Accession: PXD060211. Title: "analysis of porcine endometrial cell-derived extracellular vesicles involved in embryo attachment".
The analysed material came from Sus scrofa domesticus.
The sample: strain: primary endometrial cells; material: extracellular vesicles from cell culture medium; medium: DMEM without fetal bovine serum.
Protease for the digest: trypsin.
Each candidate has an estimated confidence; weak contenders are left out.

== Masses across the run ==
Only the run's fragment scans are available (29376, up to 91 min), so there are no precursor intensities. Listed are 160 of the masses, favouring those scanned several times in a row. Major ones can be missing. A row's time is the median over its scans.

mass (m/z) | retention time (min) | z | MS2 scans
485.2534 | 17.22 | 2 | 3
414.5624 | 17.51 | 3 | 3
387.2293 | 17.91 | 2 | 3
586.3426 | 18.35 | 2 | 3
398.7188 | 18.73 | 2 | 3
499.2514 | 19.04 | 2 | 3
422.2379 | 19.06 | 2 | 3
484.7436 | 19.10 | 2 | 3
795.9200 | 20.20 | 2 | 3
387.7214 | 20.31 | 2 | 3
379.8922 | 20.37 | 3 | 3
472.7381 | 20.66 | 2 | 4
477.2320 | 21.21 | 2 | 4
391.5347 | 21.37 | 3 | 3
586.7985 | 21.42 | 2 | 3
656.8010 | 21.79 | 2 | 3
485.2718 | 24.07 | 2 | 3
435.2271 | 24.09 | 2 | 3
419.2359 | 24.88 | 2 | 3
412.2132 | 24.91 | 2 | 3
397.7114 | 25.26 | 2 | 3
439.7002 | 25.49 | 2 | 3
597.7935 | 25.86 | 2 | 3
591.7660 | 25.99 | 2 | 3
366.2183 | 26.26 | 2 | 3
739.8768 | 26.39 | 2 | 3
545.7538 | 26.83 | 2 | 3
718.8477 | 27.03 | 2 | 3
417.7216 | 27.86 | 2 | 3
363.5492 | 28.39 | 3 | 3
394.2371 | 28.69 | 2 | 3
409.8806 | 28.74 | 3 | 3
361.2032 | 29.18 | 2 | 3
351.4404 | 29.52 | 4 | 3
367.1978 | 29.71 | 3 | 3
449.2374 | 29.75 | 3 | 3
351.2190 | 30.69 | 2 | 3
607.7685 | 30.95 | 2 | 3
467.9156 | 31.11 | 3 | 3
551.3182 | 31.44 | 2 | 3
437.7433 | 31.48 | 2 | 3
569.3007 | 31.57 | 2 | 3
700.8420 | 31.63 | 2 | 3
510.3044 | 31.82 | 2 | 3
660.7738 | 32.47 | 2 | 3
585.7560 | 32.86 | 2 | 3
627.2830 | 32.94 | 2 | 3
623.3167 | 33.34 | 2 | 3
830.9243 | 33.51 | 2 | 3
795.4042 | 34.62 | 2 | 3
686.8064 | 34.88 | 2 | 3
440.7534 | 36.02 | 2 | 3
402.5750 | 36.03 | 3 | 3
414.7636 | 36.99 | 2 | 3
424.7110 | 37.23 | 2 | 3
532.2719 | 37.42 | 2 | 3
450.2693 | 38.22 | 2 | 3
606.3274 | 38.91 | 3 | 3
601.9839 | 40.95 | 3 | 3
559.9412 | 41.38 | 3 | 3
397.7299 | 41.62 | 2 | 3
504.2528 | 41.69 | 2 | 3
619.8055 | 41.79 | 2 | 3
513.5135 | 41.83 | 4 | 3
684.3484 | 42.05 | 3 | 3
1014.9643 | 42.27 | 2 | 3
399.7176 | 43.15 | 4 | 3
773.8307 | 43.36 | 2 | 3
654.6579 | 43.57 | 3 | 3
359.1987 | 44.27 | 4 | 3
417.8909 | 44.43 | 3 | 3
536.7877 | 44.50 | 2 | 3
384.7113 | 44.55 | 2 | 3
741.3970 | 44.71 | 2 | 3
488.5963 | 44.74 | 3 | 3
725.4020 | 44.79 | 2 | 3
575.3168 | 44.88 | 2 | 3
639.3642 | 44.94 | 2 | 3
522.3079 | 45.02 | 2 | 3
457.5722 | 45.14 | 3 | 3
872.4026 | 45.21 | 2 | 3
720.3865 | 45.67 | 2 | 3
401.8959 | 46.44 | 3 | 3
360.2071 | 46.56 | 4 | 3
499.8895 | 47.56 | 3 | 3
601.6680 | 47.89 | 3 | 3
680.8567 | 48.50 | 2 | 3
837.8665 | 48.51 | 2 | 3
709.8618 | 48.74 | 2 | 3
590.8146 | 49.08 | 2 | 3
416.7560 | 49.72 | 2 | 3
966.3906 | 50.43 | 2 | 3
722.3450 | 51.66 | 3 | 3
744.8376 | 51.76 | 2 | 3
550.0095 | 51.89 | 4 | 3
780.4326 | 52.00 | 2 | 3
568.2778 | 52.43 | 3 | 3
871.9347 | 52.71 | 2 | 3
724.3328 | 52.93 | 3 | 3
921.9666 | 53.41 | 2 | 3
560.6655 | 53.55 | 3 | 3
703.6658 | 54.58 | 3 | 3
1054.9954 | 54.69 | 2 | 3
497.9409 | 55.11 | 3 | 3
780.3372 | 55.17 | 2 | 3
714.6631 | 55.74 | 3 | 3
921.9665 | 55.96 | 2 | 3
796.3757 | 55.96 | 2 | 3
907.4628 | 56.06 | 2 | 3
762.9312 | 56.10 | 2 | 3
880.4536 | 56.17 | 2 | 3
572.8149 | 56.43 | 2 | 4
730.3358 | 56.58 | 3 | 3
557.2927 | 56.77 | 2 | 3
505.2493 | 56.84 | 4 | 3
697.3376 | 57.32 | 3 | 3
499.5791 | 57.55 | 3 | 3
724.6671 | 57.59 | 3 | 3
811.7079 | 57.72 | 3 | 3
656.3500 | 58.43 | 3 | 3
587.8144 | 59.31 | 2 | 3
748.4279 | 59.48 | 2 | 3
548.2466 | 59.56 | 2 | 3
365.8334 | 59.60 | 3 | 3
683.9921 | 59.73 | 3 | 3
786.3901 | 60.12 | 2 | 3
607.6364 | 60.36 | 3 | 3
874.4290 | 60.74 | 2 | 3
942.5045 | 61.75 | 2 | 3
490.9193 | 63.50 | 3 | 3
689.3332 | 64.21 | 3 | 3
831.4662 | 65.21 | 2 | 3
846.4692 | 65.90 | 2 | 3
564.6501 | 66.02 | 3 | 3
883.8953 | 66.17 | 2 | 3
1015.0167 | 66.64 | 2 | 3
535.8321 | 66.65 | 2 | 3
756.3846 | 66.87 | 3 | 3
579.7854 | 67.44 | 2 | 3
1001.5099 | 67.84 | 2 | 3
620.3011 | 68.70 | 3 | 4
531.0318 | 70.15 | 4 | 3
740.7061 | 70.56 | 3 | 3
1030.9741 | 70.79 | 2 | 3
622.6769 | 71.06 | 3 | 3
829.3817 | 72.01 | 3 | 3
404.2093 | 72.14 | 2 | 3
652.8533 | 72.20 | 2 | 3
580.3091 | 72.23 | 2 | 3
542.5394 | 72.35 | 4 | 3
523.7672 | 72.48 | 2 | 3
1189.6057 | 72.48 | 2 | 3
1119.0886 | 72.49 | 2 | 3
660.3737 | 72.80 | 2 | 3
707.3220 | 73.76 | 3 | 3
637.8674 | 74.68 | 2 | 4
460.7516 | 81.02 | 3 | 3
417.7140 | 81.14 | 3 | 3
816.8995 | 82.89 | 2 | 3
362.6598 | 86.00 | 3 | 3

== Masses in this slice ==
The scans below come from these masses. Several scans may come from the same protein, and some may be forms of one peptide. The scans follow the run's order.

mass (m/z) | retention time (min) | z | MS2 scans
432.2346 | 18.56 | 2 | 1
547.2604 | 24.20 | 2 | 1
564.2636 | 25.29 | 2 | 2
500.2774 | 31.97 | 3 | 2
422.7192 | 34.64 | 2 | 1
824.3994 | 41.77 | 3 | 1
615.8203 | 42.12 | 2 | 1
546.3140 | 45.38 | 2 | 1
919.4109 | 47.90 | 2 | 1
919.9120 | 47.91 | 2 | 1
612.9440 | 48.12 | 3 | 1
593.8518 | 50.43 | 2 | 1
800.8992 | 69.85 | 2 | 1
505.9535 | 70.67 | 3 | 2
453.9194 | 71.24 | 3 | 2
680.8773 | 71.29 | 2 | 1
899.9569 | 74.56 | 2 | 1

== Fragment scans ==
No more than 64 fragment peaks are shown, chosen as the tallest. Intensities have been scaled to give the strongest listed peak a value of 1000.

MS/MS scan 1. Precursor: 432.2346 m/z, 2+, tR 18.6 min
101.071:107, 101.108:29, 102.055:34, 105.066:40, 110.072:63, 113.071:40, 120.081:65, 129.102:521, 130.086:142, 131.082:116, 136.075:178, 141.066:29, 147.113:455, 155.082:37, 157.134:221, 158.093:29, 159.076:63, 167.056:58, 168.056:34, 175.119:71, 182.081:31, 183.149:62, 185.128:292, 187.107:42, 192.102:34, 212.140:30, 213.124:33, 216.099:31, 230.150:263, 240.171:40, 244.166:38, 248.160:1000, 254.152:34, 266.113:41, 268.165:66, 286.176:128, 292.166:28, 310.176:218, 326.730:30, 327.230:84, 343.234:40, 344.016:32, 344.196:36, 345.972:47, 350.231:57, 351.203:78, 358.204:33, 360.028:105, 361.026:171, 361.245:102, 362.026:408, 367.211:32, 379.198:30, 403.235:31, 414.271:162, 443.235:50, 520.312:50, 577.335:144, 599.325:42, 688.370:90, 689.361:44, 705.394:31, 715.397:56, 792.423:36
First choice: ASQGPIYK - high
Protein: Calcium regulated heat stable protein 1 (CARHSP1, A0A8D1TKH8)
Fragment assignments: 129.102 [y1-18] | 147.113 [y1] | 310.176 [y2] | 136.075 [imm(Y)] | 577.335 [y5] | 130.086 [y1-17] | 131.082 [a2] | 101.071 [imm(Q)] | 688.370 [y6-17] | 268.165 [internal-GPI] | 159.076 [b2] | 520.312 [y4] | 792.423 [y7] | 705.394 [y6] | 141.066 [b2-18] | 101.108 [imm(K)] | 292.166 [y2-18]

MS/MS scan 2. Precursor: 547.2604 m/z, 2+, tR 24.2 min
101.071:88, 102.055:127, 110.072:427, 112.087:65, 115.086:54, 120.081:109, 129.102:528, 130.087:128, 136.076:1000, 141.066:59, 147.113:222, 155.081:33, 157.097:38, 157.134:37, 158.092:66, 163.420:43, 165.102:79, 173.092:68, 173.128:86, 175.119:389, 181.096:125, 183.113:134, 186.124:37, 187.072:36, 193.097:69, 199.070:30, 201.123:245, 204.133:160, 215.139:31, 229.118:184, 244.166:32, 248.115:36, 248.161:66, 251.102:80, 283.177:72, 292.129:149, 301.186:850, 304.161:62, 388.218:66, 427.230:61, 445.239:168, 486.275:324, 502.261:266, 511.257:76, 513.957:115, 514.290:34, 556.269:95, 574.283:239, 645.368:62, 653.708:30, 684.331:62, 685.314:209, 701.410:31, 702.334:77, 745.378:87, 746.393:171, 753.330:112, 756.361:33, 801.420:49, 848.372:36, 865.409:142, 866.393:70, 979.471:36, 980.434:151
First choice: LDYQEGSPGK - high
Protein: Inter-alpha-trypsin inhibitor heavy chain H4 (ITIH4, P79263)
Fragment assignments: 136.076 [imm(Y)] | 301.186 [y3] | 129.102 [y1-18] | 201.123 [a2] | 574.283 [y6] | 147.113 [y1] | 685.314 [y7-17] | 229.118 [b2] | 445.239 [y5] | 204.133 [y2] | 980.434 [y9] | 292.129 [internal-YQ] | 865.409 [y8] | 130.087 [y1-17] | 102.055 [imm(E)] | 556.269 [y6-18] | 101.071 [imm(Q)] | 702.334 [y7] | 283.177 [y3-18] | 388.218 [y4] | 684.331 [y7-18] | 427.230 [y5-18] | 186.124 [y2-18] | 848.372 [y8-17] | 187.072 [internal-EG] | 155.081 [internal-PG]

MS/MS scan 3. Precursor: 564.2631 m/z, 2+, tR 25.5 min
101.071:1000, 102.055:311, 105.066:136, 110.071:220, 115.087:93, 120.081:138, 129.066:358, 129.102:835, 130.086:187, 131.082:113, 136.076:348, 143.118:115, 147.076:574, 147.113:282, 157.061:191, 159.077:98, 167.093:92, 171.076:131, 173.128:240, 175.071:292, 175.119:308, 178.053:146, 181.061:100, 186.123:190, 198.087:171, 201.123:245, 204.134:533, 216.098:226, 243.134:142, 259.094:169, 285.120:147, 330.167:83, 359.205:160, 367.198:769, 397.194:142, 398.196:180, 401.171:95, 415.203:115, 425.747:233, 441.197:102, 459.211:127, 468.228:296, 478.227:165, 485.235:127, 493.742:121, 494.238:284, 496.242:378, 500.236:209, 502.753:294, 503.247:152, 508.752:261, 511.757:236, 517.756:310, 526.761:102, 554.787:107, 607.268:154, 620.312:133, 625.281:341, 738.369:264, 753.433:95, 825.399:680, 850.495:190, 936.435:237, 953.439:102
First choice: SSQSLEEYGK - high
Protein: Ig-like domain-containing protein (A0A8W4FHY5)
Fragment assignments: 101.071 [imm(Q)] | 129.102 [y1-18] | 367.198 [y3] | 825.399 [y7] | 147.076 [a2] | 204.134 [y2] | 496.242 [y4] | 136.076 [imm(Y)] | 625.281 [y5] | 102.055 [imm(E)] | 468.228 [y8-18^2] | 175.071 [b2] | 147.113 [y1] | 738.369 [y6] | 201.123 [internal-SL] | 173.128 [internal-SL-28] | 936.435 [y8-17] | 216.098 [internal-SQ] | 157.061 [b2-18] | 186.123 [y2-18] | 130.086 [y1-17] | 198.087 [internal-SQ-18] | 259.094 [internal-EE] | 478.227 [y4-18] | 607.268 [y5-18] | 503.247 [b5] | 285.120 [b3-18] | 243.134 [internal-LE] | 459.211 [internal-SLEE] | 485.235 [b5-18] | 330.167 [internal-SLE]

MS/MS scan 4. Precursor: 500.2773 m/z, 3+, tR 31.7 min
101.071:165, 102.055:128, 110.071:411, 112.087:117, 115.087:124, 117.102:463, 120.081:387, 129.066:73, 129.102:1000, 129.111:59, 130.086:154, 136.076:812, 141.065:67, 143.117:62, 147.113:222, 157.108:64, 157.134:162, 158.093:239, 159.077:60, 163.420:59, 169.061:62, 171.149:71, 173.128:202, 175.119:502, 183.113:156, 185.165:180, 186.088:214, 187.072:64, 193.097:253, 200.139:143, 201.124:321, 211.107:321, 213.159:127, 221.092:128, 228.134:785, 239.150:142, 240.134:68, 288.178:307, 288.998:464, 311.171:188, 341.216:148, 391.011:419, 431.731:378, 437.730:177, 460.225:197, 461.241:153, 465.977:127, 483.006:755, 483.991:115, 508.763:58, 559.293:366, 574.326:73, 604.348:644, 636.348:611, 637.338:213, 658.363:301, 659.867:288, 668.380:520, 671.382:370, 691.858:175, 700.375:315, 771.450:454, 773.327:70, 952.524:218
First choice: VQVRPM(ox)TPLQGTR - high
Protein: Small integral membrane protein 5 (A0A8D1TRJ4)
Fragment assignments: 228.134 [b2] | 604.348 [y11-64^2] | 636.348 [y11^2] | 668.380 [y12-64^2] | 175.119 [y1] | 671.382 [y6] | 211.107 [b2-17] | 700.375 [y12^2] | 158.093 [y1-17] | 952.524 [y9-64] | 691.858 [y12-17^2] | 101.071 [imm(Q)] | 461.241 [y4] | 200.139 [a2] | 112.087 [imm(R-17)] | 574.326 [y5] | 157.108 [y1-18] | 508.763 [y9^2]

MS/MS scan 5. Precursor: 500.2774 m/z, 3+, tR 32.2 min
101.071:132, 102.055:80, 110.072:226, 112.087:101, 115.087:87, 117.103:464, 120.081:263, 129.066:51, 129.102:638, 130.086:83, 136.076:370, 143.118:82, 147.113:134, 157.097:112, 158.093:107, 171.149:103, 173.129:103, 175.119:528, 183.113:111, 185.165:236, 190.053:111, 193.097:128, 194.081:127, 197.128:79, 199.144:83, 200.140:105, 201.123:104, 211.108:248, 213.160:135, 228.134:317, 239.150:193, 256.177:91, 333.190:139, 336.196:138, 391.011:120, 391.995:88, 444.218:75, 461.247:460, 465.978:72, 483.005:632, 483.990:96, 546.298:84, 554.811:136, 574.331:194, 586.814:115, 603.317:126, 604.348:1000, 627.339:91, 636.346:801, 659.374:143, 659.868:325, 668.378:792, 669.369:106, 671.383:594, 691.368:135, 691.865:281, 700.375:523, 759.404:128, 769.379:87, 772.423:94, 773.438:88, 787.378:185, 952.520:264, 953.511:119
Same precursor as scan 4. Shared peaks include scan 4's b2, y1, y4, y5, y6, y11^2 and y12^2.
First choice: VQVRPM(ox)TPLQGTR - high
Protein: Small integral membrane protein 5 (A0A8D1TRJ4)
Fragment assignments: 604.348 [y11-64^2] | 636.346 [y11^2] | 668.378 [y12-64^2] | 671.383 [y6] | 175.119 [y1] | 700.375 [y12^2] | 461.247 [y4] | 228.134 [b2] | 691.865 [y12-17^2] | 952.520 [y9-64] | 211.108 [b2-17] | 574.331 [y5] | 333.190 [y3] | 336.196 [y6^2] | 554.811 [y10-64^2] | 691.368 [y12-18^2] | 101.071 [imm(Q)] | 586.814 [y10^2] | 158.093 [y1-17] | 200.140 [a2] | 112.087 [imm(R-17)] | 627.339 [y11-18^2] | 444.218 [y4-17]

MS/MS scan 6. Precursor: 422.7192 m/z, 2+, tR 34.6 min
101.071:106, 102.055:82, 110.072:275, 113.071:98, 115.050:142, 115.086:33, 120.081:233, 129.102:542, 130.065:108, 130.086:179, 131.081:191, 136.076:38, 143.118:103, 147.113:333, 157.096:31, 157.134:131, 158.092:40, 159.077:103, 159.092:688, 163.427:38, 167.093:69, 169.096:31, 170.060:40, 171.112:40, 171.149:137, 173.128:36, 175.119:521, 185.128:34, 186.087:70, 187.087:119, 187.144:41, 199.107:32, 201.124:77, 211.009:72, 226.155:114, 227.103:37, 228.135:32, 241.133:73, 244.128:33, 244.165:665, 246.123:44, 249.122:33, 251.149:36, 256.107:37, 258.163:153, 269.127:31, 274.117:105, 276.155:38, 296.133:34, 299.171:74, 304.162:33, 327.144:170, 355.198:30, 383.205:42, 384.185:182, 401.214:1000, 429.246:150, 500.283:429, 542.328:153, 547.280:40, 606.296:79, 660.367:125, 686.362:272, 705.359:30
First choice: ASWVPER - high
Protein: Ig-like domain-containing protein (A0A8W4FHY5)
Fragment assignments: 401.214 [y3] | 159.092 [imm(W)] | 175.119 [y1] | 500.283 [y4] | 686.362 [y5] | 131.081 [a2] | 384.185 [y3-17] | 327.144 [b3-18] | 274.117 [internal-SW] | 159.077 [b2] | 102.055 [imm(E)] | 246.123 [internal-SW-28] | 383.205 [y3-18] | 158.092 [y1-17] | 227.103 [internal-PE] | 256.107 [internal-SW-18] | 304.162 [y2] | 199.107 [internal-PE-28]

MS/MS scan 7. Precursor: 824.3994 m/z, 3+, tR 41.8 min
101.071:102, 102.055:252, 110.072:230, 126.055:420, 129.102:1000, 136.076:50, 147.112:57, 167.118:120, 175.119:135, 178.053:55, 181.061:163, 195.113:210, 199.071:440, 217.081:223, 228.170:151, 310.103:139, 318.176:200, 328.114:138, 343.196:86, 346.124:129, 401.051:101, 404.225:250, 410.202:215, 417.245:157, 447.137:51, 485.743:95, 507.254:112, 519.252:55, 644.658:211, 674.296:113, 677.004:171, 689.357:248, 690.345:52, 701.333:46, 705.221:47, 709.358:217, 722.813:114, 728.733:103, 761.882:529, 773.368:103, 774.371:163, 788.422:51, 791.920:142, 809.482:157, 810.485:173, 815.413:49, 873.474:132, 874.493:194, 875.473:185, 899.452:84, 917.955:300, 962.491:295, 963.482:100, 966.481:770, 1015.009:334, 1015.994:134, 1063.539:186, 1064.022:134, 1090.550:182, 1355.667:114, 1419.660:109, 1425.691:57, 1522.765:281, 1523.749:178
First choice: (ac)-SSEPPPPSQPPTHQSSVGLDTQR - high
Protein: Calcium regulated heat stable protein 1 (CARHSP1, A0A8D1TKH8)
Fragment assignments: 966.481 [y18^2] | 761.882 [y14^2] | 199.071 [b2-18] | 1015.009 [y19^2] | 917.955 [y17^2] | 962.491 [y9] | 1522.765 [y14] | 102.055 [a1] | 404.225 [y3] | 689.357 [y6] | 110.072 [imm(H)] | 217.081 [b2] | 709.358 [y20^3] | 410.202 [internal-PPSQ] | 195.113 [internal-PP] | 1063.539 [y20^2] | 1090.550 [y10] | 328.114 [b3-18] | 175.119 [y1] | 346.124 [b3] | 167.118 [internal-PP-28] | 507.254 [internal-PPPSQ] | 101.071 [imm(Q)] | 519.252 [y4] | 788.422 [y7]

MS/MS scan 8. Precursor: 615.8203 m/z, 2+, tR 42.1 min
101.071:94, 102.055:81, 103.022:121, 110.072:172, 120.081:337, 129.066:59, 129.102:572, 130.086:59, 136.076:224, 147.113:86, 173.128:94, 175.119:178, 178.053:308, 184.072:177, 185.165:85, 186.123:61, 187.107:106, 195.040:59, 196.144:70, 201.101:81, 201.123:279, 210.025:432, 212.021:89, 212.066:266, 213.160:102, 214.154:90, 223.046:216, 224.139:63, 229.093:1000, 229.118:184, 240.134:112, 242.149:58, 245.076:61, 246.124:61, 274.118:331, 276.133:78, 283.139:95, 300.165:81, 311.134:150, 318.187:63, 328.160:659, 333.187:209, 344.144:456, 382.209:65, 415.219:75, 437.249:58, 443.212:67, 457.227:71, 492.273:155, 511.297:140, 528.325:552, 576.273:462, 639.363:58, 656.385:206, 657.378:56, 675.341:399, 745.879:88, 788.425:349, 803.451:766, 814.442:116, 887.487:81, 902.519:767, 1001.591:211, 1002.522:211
First choice: VEDVLVGADSAR - high
Protein: Synaptogyrin (SYNGR2, A0A4X1UQJ6)
Fragment assignments: 576.273 [y6] | 344.144 [b3] | 675.341 [y7] | 788.425 [y8] | 201.123 [a2] | 1002.522 [y10] | 333.187 [y3] | 229.118 [b2] | 175.119 [y1] | 102.055 [imm(E)] | 887.487 [y9] | 415.219 [a4] | 457.227 [internal-EDVL] | 443.212 [b4]

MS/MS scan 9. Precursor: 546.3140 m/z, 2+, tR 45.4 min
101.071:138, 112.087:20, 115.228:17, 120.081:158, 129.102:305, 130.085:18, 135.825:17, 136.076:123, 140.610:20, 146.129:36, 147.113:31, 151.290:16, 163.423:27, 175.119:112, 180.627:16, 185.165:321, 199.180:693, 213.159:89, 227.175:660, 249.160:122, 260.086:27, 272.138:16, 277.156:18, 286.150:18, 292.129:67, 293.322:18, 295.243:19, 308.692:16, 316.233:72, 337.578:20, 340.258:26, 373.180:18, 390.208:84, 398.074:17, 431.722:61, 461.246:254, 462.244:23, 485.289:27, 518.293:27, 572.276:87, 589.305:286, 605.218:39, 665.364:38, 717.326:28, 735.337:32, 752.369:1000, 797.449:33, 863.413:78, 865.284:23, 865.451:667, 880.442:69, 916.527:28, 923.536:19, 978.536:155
First choice: LLIYQATNR - high
Protein: Ig-like domain-containing protein (A0A8W4FHY5)
Fragment assignments: 752.369 [y6] | 199.180 [a2] | 865.451 [y7] | 227.175 [b2] | 589.305 [y5] | 461.246 [y4] | 978.536 [y8] | 101.071 [imm(Q)] | 136.076 [imm(Y)] | 249.160 [internal-IY-28] | 175.119 [y1] | 572.276 [y5-17] | 390.208 [y3] | 292.129 [internal-YQ] | 735.337 [y6-17] | 518.293 [internal-LIYQ] | 340.258 [b3] | 112.087 [imm(R-17)] | 277.156 [internal-IY] | 286.150 [y5-18^2] | 373.180 [y3-17] | 272.138 [y2-17]

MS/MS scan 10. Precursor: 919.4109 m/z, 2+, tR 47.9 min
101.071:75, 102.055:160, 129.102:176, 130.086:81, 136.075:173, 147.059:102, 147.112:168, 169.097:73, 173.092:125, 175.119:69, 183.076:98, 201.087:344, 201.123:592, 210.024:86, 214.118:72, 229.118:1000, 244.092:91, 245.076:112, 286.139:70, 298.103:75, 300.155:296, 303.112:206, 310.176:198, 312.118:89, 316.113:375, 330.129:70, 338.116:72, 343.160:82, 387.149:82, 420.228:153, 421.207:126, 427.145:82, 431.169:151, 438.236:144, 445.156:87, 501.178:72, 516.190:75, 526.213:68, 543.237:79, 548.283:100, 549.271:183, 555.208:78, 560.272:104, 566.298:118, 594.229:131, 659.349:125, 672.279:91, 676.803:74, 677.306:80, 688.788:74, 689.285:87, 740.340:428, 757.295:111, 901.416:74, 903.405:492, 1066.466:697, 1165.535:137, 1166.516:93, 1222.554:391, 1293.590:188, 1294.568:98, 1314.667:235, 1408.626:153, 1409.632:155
First choice: VEAEDAGVYYC[+71.0371]QQYK selected as M+1 - fairly high
Protein: Ig-like domain-containing protein (A0A8W4FHY5)
Fragment assignments: 229.118 [b2] | 1066.466 [y7] | 201.123 [a2] | 903.405 [y6] | 740.340 [y5] | 1222.554 [y9] | 316.113 [internal-AED] | 201.087 [internal-EA] | 300.155 [b3] | 303.112 [internal-C[+71.0371]Q] | 310.176 [y2] | 1293.590 [y10] | 549.271 [y4-17] | 129.102 [y1-18] | 136.075 [imm(Y)] | 147.112 [y1] | 102.055 [imm(E)] | 1409.632 [y11 13C] | 1408.626 [y11] | 431.169 [internal-C[+71.0371]QQ] | 438.236 [y3] | 1165.535 [y8] | 421.207 [y3-17] | 173.092 [internal-EA-28] | 566.298 [y4] | 245.076 [internal-ED] | 548.283 [y4-18] | 183.076 [internal-EA-18] | 672.279 [b7] | 244.092 [internal-DAG] | 312.118 [internal-EAE-18] | 445.156 [internal-EAED] | 343.160 [internal-DAGV] | 387.149 [internal-AEDA] | 130.086 [y1-17] | 298.103 [internal-AED-18] | 101.071 [imm(Q)] | 338.116 [internal-YC[+71.0371]] | 501.178 [internal-YYC[+71.0371]] | 330.129 [internal-EAE] | 526.213 [b5-18]

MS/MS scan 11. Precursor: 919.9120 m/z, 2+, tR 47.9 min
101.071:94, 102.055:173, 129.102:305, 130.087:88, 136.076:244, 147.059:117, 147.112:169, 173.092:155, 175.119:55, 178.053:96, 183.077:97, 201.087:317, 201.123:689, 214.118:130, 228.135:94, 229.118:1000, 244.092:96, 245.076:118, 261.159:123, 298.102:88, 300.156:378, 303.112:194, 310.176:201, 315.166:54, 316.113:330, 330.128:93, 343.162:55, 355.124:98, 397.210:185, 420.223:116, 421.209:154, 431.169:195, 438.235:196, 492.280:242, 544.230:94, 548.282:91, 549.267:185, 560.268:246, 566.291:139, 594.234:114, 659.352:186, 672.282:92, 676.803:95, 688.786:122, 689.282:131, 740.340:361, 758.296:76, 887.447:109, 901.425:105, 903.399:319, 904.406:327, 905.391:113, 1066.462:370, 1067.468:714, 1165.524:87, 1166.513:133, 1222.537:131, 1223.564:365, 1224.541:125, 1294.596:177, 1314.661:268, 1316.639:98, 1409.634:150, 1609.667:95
First choice: VEAEDAGVYYC[+71.0371]QQYK selected as M+2 - fairly high
Protein: Ig-like domain-containing protein (A0A8W4FHY5)
Fragment assignments: 229.118 [b2] | 1067.468 [y7 13C] | 201.123 [a2] | 300.156 [b3] | 1066.462 [y7] | 740.340 [y5] | 316.113 [internal-AED] | 904.406 [y6 13C] | 903.399 [y6] | 129.102 [y1-18] | 136.076 [imm(Y)] | 310.176 [y2] | 438.235 [y3] | 431.169 [internal-C[+71.0371]QQ] | 549.267 [y4-17] | 102.055 [imm(E)] | 147.112 [y1] | 421.209 [y3-17] | 566.291 [y4] | 420.223 [y3-18] | 594.234 [internal-YC[+71.0371]QQ] | 244.092 [internal-DAG] | 101.071 [imm(Q)] | 544.230 [b5] | 228.135 [internal-AGV] | 330.128 [internal-EAE] | 672.282 [b7] | 548.282 [y4-18] | 130.087 [y1-17] | 298.102 [internal-AED-18] | 1165.524 [y8] | 343.162 [internal-DAGV]

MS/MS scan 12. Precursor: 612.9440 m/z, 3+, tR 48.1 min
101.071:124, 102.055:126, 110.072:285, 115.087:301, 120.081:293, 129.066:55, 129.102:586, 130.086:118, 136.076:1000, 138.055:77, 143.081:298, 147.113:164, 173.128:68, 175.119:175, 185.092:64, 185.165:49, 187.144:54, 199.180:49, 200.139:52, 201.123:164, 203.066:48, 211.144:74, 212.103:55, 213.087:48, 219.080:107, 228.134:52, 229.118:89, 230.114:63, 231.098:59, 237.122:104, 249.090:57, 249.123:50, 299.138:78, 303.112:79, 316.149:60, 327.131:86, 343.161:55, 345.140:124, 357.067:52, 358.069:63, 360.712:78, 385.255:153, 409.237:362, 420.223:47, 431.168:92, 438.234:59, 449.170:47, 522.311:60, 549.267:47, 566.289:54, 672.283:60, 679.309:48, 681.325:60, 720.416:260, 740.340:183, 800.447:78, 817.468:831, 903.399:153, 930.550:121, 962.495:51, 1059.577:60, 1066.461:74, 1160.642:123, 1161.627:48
First choice: VEAEDAGVYYC[+71.0371]QQYK - fairly high
Protein: Ig-like domain-containing protein (A0A8W4FHY5)
Fragment assignments: 136.076 [imm(Y)] | 129.102 [y1-18] | 740.340 [y5] | 201.123 [a2] | 147.113 [y1] | 903.399 [y6] | 102.055 [imm(E)] | 101.071 [imm(Q)] | 130.086 [y1-17] | 431.168 [internal-C[+71.0371]QQ] | 229.118 [b2] | 1066.461 [y7] | 672.283 [b7] | 438.234 [y3] | 343.161 [internal-DAGV] | 566.289 [y4] | 228.134 [internal-AGV] | 420.223 [y3-18] | 549.267 [y4-17]

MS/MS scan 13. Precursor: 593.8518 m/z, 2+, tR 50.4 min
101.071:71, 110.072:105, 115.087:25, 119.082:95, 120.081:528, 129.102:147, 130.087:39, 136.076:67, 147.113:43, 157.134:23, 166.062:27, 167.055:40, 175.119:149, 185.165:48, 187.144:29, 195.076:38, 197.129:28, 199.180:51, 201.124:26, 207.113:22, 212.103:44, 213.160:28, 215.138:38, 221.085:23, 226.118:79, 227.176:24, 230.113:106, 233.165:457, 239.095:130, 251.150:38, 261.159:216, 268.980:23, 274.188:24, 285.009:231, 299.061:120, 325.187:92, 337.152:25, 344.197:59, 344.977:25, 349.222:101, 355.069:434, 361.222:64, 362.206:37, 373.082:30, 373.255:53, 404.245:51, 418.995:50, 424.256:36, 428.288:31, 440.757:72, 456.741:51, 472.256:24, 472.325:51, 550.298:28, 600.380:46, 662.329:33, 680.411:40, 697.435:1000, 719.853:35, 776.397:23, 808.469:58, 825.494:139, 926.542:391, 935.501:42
First choice: FLTQPQVVVR - high
Protein: Synaptogyrin (SYNGR2, A0A4X1UQJ6)
Fragment assignments: 697.435 [y6] | 120.081 [imm(F)] | 233.165 [a2] | 926.542 [y8] | 261.159 [b2] | 175.119 [y1] | 825.494 [y7] | 230.113 [internal-TQ] | 349.222 [y6^2] | 325.187 [internal-PQV] | 226.118 [internal-QP] | 101.071 [imm(Q)] | 344.197 [b3-18] | 808.469 [y7-17] | 373.255 [y3] | 472.325 [y4] | 600.380 [y5] | 212.103 [internal-TQ-18] | 680.411 [y6-17] | 215.138 [internal-LT] | 362.206 [b3] | 424.256 [internal-PQVV] | 187.144 [internal-LT-28] | 197.129 [internal-LT-18] | 472.256 [b4-18] | 274.188 [y2]

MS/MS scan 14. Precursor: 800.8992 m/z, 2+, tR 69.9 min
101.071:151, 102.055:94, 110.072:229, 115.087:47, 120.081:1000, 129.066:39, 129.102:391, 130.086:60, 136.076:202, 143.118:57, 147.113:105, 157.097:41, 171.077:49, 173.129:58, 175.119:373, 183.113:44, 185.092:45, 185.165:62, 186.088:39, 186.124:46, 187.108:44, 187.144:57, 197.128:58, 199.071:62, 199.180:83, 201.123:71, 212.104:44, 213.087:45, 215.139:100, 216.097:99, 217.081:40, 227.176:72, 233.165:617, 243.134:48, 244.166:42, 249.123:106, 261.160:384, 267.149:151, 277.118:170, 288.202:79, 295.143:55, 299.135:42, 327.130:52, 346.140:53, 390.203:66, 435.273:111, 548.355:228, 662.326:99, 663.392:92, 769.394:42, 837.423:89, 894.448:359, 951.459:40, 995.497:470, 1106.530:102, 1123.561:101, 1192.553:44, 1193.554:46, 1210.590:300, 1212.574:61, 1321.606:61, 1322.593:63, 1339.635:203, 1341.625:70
First choice: IFESQTGC[+71.0371]DLFIR selected as M+1 - fairly high
Protein: Galectin-3-binding protein (A0A8D0T0P5)
Fragment assignments: 120.081 [imm(F)] | 233.165 [a2] | 995.497 [y8] | 261.160 [b2] | 175.119 [y1] | 894.448 [y7] | 1210.590 [y10] | 548.355 [y4] | 1339.635 [y11] | 277.118 [internal-FE] | 101.071 [imm(Q)] | 435.273 [y3] | 249.123 [internal-FE-28] | 1106.530 [y9-17] | 1123.561 [y9] | 216.097 [internal-SQ] | 102.055 [imm(E)] | 837.423 [y6] | 288.202 [y2] | 390.203 [b3] | 1322.593 [y11-17] | 199.071 [internal-ES-18] | 1321.606 [y11-18] | 1193.554 [y10-17] | 217.081 [internal-ES]

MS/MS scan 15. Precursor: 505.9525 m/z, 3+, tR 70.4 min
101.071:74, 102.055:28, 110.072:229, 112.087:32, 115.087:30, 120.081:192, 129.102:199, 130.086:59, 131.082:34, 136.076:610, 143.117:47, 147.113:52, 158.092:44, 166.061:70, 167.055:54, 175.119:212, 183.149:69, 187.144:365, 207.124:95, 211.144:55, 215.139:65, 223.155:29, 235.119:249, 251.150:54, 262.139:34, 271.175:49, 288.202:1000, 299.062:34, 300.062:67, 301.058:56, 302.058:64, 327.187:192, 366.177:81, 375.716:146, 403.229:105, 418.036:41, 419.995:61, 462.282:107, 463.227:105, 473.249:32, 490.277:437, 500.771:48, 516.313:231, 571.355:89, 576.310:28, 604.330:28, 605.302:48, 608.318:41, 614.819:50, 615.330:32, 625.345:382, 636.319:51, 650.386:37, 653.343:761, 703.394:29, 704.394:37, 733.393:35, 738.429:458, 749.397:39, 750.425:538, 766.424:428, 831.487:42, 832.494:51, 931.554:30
First choice: RLGYYLPHLDLR - high
Protein: SEA domain-containing protein (A0A8D0I471)
Fragment assignments: 288.202 [y2] | 653.343 [b5] | 136.076 [imm(Y)] | 750.425 [y6] | 738.429 [a6] | 490.277 [b4] | 766.424 [b6] | 625.345 [a5] | 235.119 [internal-PH] | 516.313 [y4] | 110.072 [imm(H)] | 175.119 [y1] | 327.187 [y5^2] | 375.716 [y6^2] | 462.282 [a4] | 403.229 [y3] | 463.227 [internal-PHLD] | 207.124 [internal-PH-28] | 366.177 [internal-HLD] | 183.149 [internal-LP-28] | 211.144 [internal-LP] | 251.150 [internal-HL] | 636.319 [b5-17] | 271.175 [y2-17] | 500.771 [b8^2] | 158.092 [y1-17] | 749.397 [b6-17] | 733.393 [y6-17] | 112.087 [imm(R-17)] | 473.249 [b4-17] | 223.155 [internal-HL-28] | 576.310 [internal-PHLDL]

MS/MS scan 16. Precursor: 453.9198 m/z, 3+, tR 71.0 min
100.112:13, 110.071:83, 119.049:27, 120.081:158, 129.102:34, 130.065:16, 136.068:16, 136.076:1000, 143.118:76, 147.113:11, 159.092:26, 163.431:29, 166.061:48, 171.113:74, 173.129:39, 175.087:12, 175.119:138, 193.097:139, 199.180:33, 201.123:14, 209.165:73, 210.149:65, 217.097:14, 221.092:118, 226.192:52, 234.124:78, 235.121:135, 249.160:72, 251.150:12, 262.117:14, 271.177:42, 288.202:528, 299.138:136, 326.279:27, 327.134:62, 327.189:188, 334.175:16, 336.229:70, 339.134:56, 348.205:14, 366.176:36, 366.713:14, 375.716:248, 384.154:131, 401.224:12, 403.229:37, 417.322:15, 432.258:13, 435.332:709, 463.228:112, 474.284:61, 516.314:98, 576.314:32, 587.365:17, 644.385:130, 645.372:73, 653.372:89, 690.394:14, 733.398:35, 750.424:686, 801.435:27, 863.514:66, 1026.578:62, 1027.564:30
Against scan 15, this peptide measures about 156.10 Da lighter. Recurring here: that scan's y1, y2, y3, y4, y5^2, y6 and y6^2. Shifted by that mass: scan 15's b4 to 334.175 (b3 here).
First choice: LGYYLPHLDLR - high
Protein: SEA domain-containing protein (A0A8D0I471)
Fragment assignments: 136.076 [imm(Y)] | 750.424 [y6] | 288.202 [y2] | 375.716 [y6^2] | 327.189 [y5^2] | 193.097 [internal-GY-28] | 175.119 [y1] | 299.138 [internal-YY-28] | 235.121 [internal-PH] | 384.154 [internal-GYY] | 221.092 [internal-GY] | 463.228 [internal-PHLD] | 516.314 [y4] | 653.372 [y5] | 110.071 [imm(H)] | 143.118 [a2] | 171.113 [b2] | 863.514 [y7] | 327.134 [internal-YY] | 1026.578 [y8] | 271.177 [y2-17] | 403.229 [y3] | 366.176 [internal-HLD] | 733.398 [y6-17] | 576.314 [internal-PHLDL] | 334.175 [b3] | 348.205 [internal-LPH] | 366.713 [y6-18^2] | 432.258 [y7^2] | 251.150 [internal-HL]

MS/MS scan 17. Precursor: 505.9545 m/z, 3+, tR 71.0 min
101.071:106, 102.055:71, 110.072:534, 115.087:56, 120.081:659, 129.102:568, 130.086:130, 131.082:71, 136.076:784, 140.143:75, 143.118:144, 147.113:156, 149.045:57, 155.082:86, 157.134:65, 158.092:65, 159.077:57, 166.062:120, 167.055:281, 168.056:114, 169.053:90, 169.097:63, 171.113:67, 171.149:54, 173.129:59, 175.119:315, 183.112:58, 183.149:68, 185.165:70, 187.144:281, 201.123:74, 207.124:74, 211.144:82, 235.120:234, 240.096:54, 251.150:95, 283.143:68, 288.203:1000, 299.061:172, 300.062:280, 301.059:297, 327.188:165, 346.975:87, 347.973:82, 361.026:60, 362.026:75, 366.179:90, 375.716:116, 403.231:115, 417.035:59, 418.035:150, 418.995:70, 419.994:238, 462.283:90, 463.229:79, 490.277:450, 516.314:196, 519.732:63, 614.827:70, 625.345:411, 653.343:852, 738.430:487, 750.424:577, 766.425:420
Same precursor as scan 15. Shared peaks include that scan's b6, y1, y2, y3, y4, y5^2, y6 and y6^2.
First choice: RLGYYLPHLDLR - high
Protein: SEA domain-containing protein (A0A8D0I471)
Fragment assignments: 288.203 [y2] | 653.343 [b5] | 136.076 [imm(Y)] | 750.424 [y6] | 110.072 [imm(H)] | 738.430 [a6] | 490.277 [b4] | 766.425 [b6] | 625.345 [a5] | 175.119 [y1] | 235.120 [internal-PH] | 516.314 [y4] | 327.188 [y5^2] | 143.118 [internal-LG-28] | 375.716 [y6^2] | 403.231 [y3] | 251.150 [internal-HL] | 366.179 [internal-HLD] | 462.283 [a4] | 211.144 [internal-LP] | 463.229 [internal-PHLD] | 207.124 [internal-PH-28] | 614.827 [b10^2] | 183.149 [internal-LP-28] | 171.113 [internal-LG] | 158.092 [y1-17]

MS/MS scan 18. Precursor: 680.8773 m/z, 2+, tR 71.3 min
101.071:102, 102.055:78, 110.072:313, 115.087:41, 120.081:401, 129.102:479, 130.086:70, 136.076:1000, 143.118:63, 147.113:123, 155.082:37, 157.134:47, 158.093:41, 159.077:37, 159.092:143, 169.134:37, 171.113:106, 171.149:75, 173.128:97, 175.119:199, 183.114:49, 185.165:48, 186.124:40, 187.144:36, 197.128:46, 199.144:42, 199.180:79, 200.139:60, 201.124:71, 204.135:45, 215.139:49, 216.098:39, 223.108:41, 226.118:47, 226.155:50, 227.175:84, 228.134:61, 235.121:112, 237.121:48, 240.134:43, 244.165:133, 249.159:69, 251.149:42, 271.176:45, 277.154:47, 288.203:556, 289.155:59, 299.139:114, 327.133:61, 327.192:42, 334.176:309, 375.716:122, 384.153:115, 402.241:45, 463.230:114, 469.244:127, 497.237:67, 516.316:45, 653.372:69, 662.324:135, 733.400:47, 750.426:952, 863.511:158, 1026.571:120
First choice: LGYYLPHLDLR selected as M+1 - high
Protein: SEA domain-containing protein (A0A8D0I471)
Fragment assignments: 136.076 [imm(Y)] | 750.426 [y6] | 288.203 [y2] | 110.072 [imm(H)] | 334.176 [b3] | 175.119 [y1] | 863.511 [y7] | 469.244 [a4] | 375.716 [y6^2] | 1026.571 [y8] | 384.153 [internal-GYY] | 299.139 [internal-YY-28] | 463.230 [internal-PHLD] | 235.121 [internal-PH] | 171.113 [b2] | 653.372 [y5] | 249.159 [internal-YL-28] | 497.237 [b4] | 143.118 [a2] | 327.133 [internal-YY] | 277.154 [internal-YL] | 733.400 [y6-17] | 516.316 [y4] | 271.176 [y2-17] | 251.149 [internal-HL] | 327.192 [y5^2] | 158.093 [y1-17]

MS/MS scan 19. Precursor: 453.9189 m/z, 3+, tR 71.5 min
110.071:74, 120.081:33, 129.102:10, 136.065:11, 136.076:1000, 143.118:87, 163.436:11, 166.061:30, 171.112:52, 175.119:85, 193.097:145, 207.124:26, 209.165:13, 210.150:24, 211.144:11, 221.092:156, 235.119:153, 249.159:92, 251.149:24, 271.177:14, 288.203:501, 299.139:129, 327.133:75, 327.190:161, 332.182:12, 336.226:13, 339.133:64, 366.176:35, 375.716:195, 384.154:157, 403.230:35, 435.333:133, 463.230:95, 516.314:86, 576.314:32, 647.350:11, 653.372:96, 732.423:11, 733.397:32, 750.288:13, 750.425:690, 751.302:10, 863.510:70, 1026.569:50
Same precursor as scan 16. The peaks in common include scan 16's y3, y4, y5, y5^2, y6, y6^2, y7 and y8.
First choice: LGYYLPHLDLR - high
Protein: SEA domain-containing protein (A0A8D0I471)
Fragment assignments: 136.076 [imm(Y)] | 750.425 [y6] | 288.203 [y2] | 375.716 [y6^2] | 327.190 [y5^2] | 384.154 [internal-GYY] | 221.092 [internal-GY] | 235.119 [internal-PH] | 193.097 [internal-GY-28] | 299.139 [internal-YY-28] | 653.372 [y5] | 463.230 [internal-PHLD] | 143.118 [a2] | 516.314 [y4] | 175.119 [y1] | 327.133 [internal-YY] | 110.071 [imm(H)] | 863.510 [y7] | 171.112 [b2] | 1026.569 [y8] | 366.176 [internal-HLD] | 403.230 [y3] | 576.314 [internal-PHLDL] | 733.397 [y6-17] | 207.124 [internal-PH-28] | 251.149 [internal-HL] | 271.177 [y2-17] | 211.144 [internal-LP]

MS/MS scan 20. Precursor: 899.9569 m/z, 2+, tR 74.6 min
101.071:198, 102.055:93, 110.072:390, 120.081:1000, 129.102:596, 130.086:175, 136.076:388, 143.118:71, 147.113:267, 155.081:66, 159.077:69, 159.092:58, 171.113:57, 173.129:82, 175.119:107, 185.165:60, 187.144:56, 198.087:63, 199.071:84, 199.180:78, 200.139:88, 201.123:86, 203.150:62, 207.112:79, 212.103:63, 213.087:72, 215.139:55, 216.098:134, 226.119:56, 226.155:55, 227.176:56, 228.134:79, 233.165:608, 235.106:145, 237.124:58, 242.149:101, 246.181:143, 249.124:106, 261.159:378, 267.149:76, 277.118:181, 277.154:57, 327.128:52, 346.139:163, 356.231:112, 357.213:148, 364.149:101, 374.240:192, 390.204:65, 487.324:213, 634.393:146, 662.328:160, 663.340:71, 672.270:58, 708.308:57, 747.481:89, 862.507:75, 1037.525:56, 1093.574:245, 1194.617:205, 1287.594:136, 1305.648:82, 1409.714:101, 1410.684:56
First choice: IFESQTGC[+71.0371]DLFIQVK - fairly high
Protein: a variant or close relative of Galectin-3-binding protein (A0A8D0T0P5)
Fragment assignments: 120.081 [imm(F)] | 233.165 [a2] | 129.102 [y1-18] | 261.159 [b2] | 147.113 [y1] | 1093.574 [y9] | 487.324 [y4] | 1194.617 [y10] | 101.071 [imm(Q)] | 374.240 [y3] | 277.118 [internal-FE] | 130.086 [y1-17] | 346.139 [internal-FES-18] | 357.213 [y3-17] | 634.393 [y5] | 246.181 [y2] | 216.098 [internal-SQ] | 356.231 [y3-18] | 249.124 [internal-FE-28] | 242.149 [internal-IQ] | 1409.714 [y12] | 364.149 [internal-FES] | 102.055 [imm(E)] | 747.481 [y6] | 200.139 [internal-QV-28] | 1305.648 [y11-17] | 228.134 [internal-QV] | 862.507 [y7] | 159.077 [internal-TG] | 390.204 [b3] | 198.087 [internal-SQ-18]

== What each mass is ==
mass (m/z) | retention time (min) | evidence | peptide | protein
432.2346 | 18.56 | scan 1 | ASQGPIYK | CARHSP1
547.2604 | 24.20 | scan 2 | LDYQEGSPGK | ITIH4
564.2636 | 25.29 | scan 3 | SSQSLEEYGK | Ig-like domain-containing protein (A0A8W4FHY5)
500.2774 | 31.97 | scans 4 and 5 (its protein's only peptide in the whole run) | VQVRPM(ox)TPLQGTR | Small integral membrane protein 5 (A0A8D1TRJ4) (rests on one peptide)
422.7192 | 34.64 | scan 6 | ASWVPER | Ig-like domain-containing protein (A0A8W4FHY5)
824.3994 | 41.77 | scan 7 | (ac)-SSEPPPPSQPPTHQSSVGLDTQR | CARHSP1
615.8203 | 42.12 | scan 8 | VEDVLVGADSAR | SYNGR2
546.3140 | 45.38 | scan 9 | LLIYQATNR | Ig-like domain-containing protein (A0A8W4FHY5)
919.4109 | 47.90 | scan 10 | VEAEDAGVYYC[+71.0371]QQYK selected as M+1 | Ig-like domain-containing protein (A0A8W4FHY5)
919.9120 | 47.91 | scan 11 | VEAEDAGVYYC[+71.0371]QQYK selected as M+2 | Ig-like domain-containing protein (A0A8W4FHY5)
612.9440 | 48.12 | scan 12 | VEAEDAGVYYC[+71.0371]QQYK | Ig-like domain-containing protein (A0A8W4FHY5)
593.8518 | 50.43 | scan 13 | FLTQPQVVVR | SYNGR2
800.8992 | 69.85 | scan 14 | IFESQTGC[+71.0371]DLFIR selected as M+1 | Galectin-3-binding protein (A0A8D0T0P5)
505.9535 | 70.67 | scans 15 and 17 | RLGYYLPHLDLR | SEA domain-containing protein (A0A8D0I471)
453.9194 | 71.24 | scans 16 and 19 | LGYYLPHLDLR | SEA domain-containing protein (A0A8D0I471)
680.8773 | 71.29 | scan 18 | LGYYLPHLDLR selected as M+1 | SEA domain-containing protein (A0A8D0I471)
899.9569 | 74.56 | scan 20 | IFESQTGC[+71.0371]DLFIQVK | a variant or close relative of Galectin-3-binding protein (A0A8D0T0P5)

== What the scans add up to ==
- Scans 1 and 7: 2 peptides of Calcium regulated heat stable protein 1 (CARHSP1, A0A8D1TKH8). These scans cover residues 2-24 and 56-63 of its 146 residues.
- Scans 3, 6, 9, 10, 11 and 12: 4 peptides of Ig-like domain-containing protein (A0A8W4FHY5). These scans cover residues 31-40, 56-71 and 88-102 of its 137 residues.
- Scans 8 and 13: 2 peptides of Synaptogyrin (SYNGR2, A0A4X1UQJ6). These scans cover residues 20-29 and 135-146 of its 224 residues.
- Scans 14 and 20: 2 peptides of Galectin-3-binding protein (A0A8D0T0P5) or of its close relatives.
- Scans 15, 16, 17, 18 and 19: 2 peptides of SEA domain-containing protein (A0A8D0I471). These scans cover residues 241-252 of its 255 residues.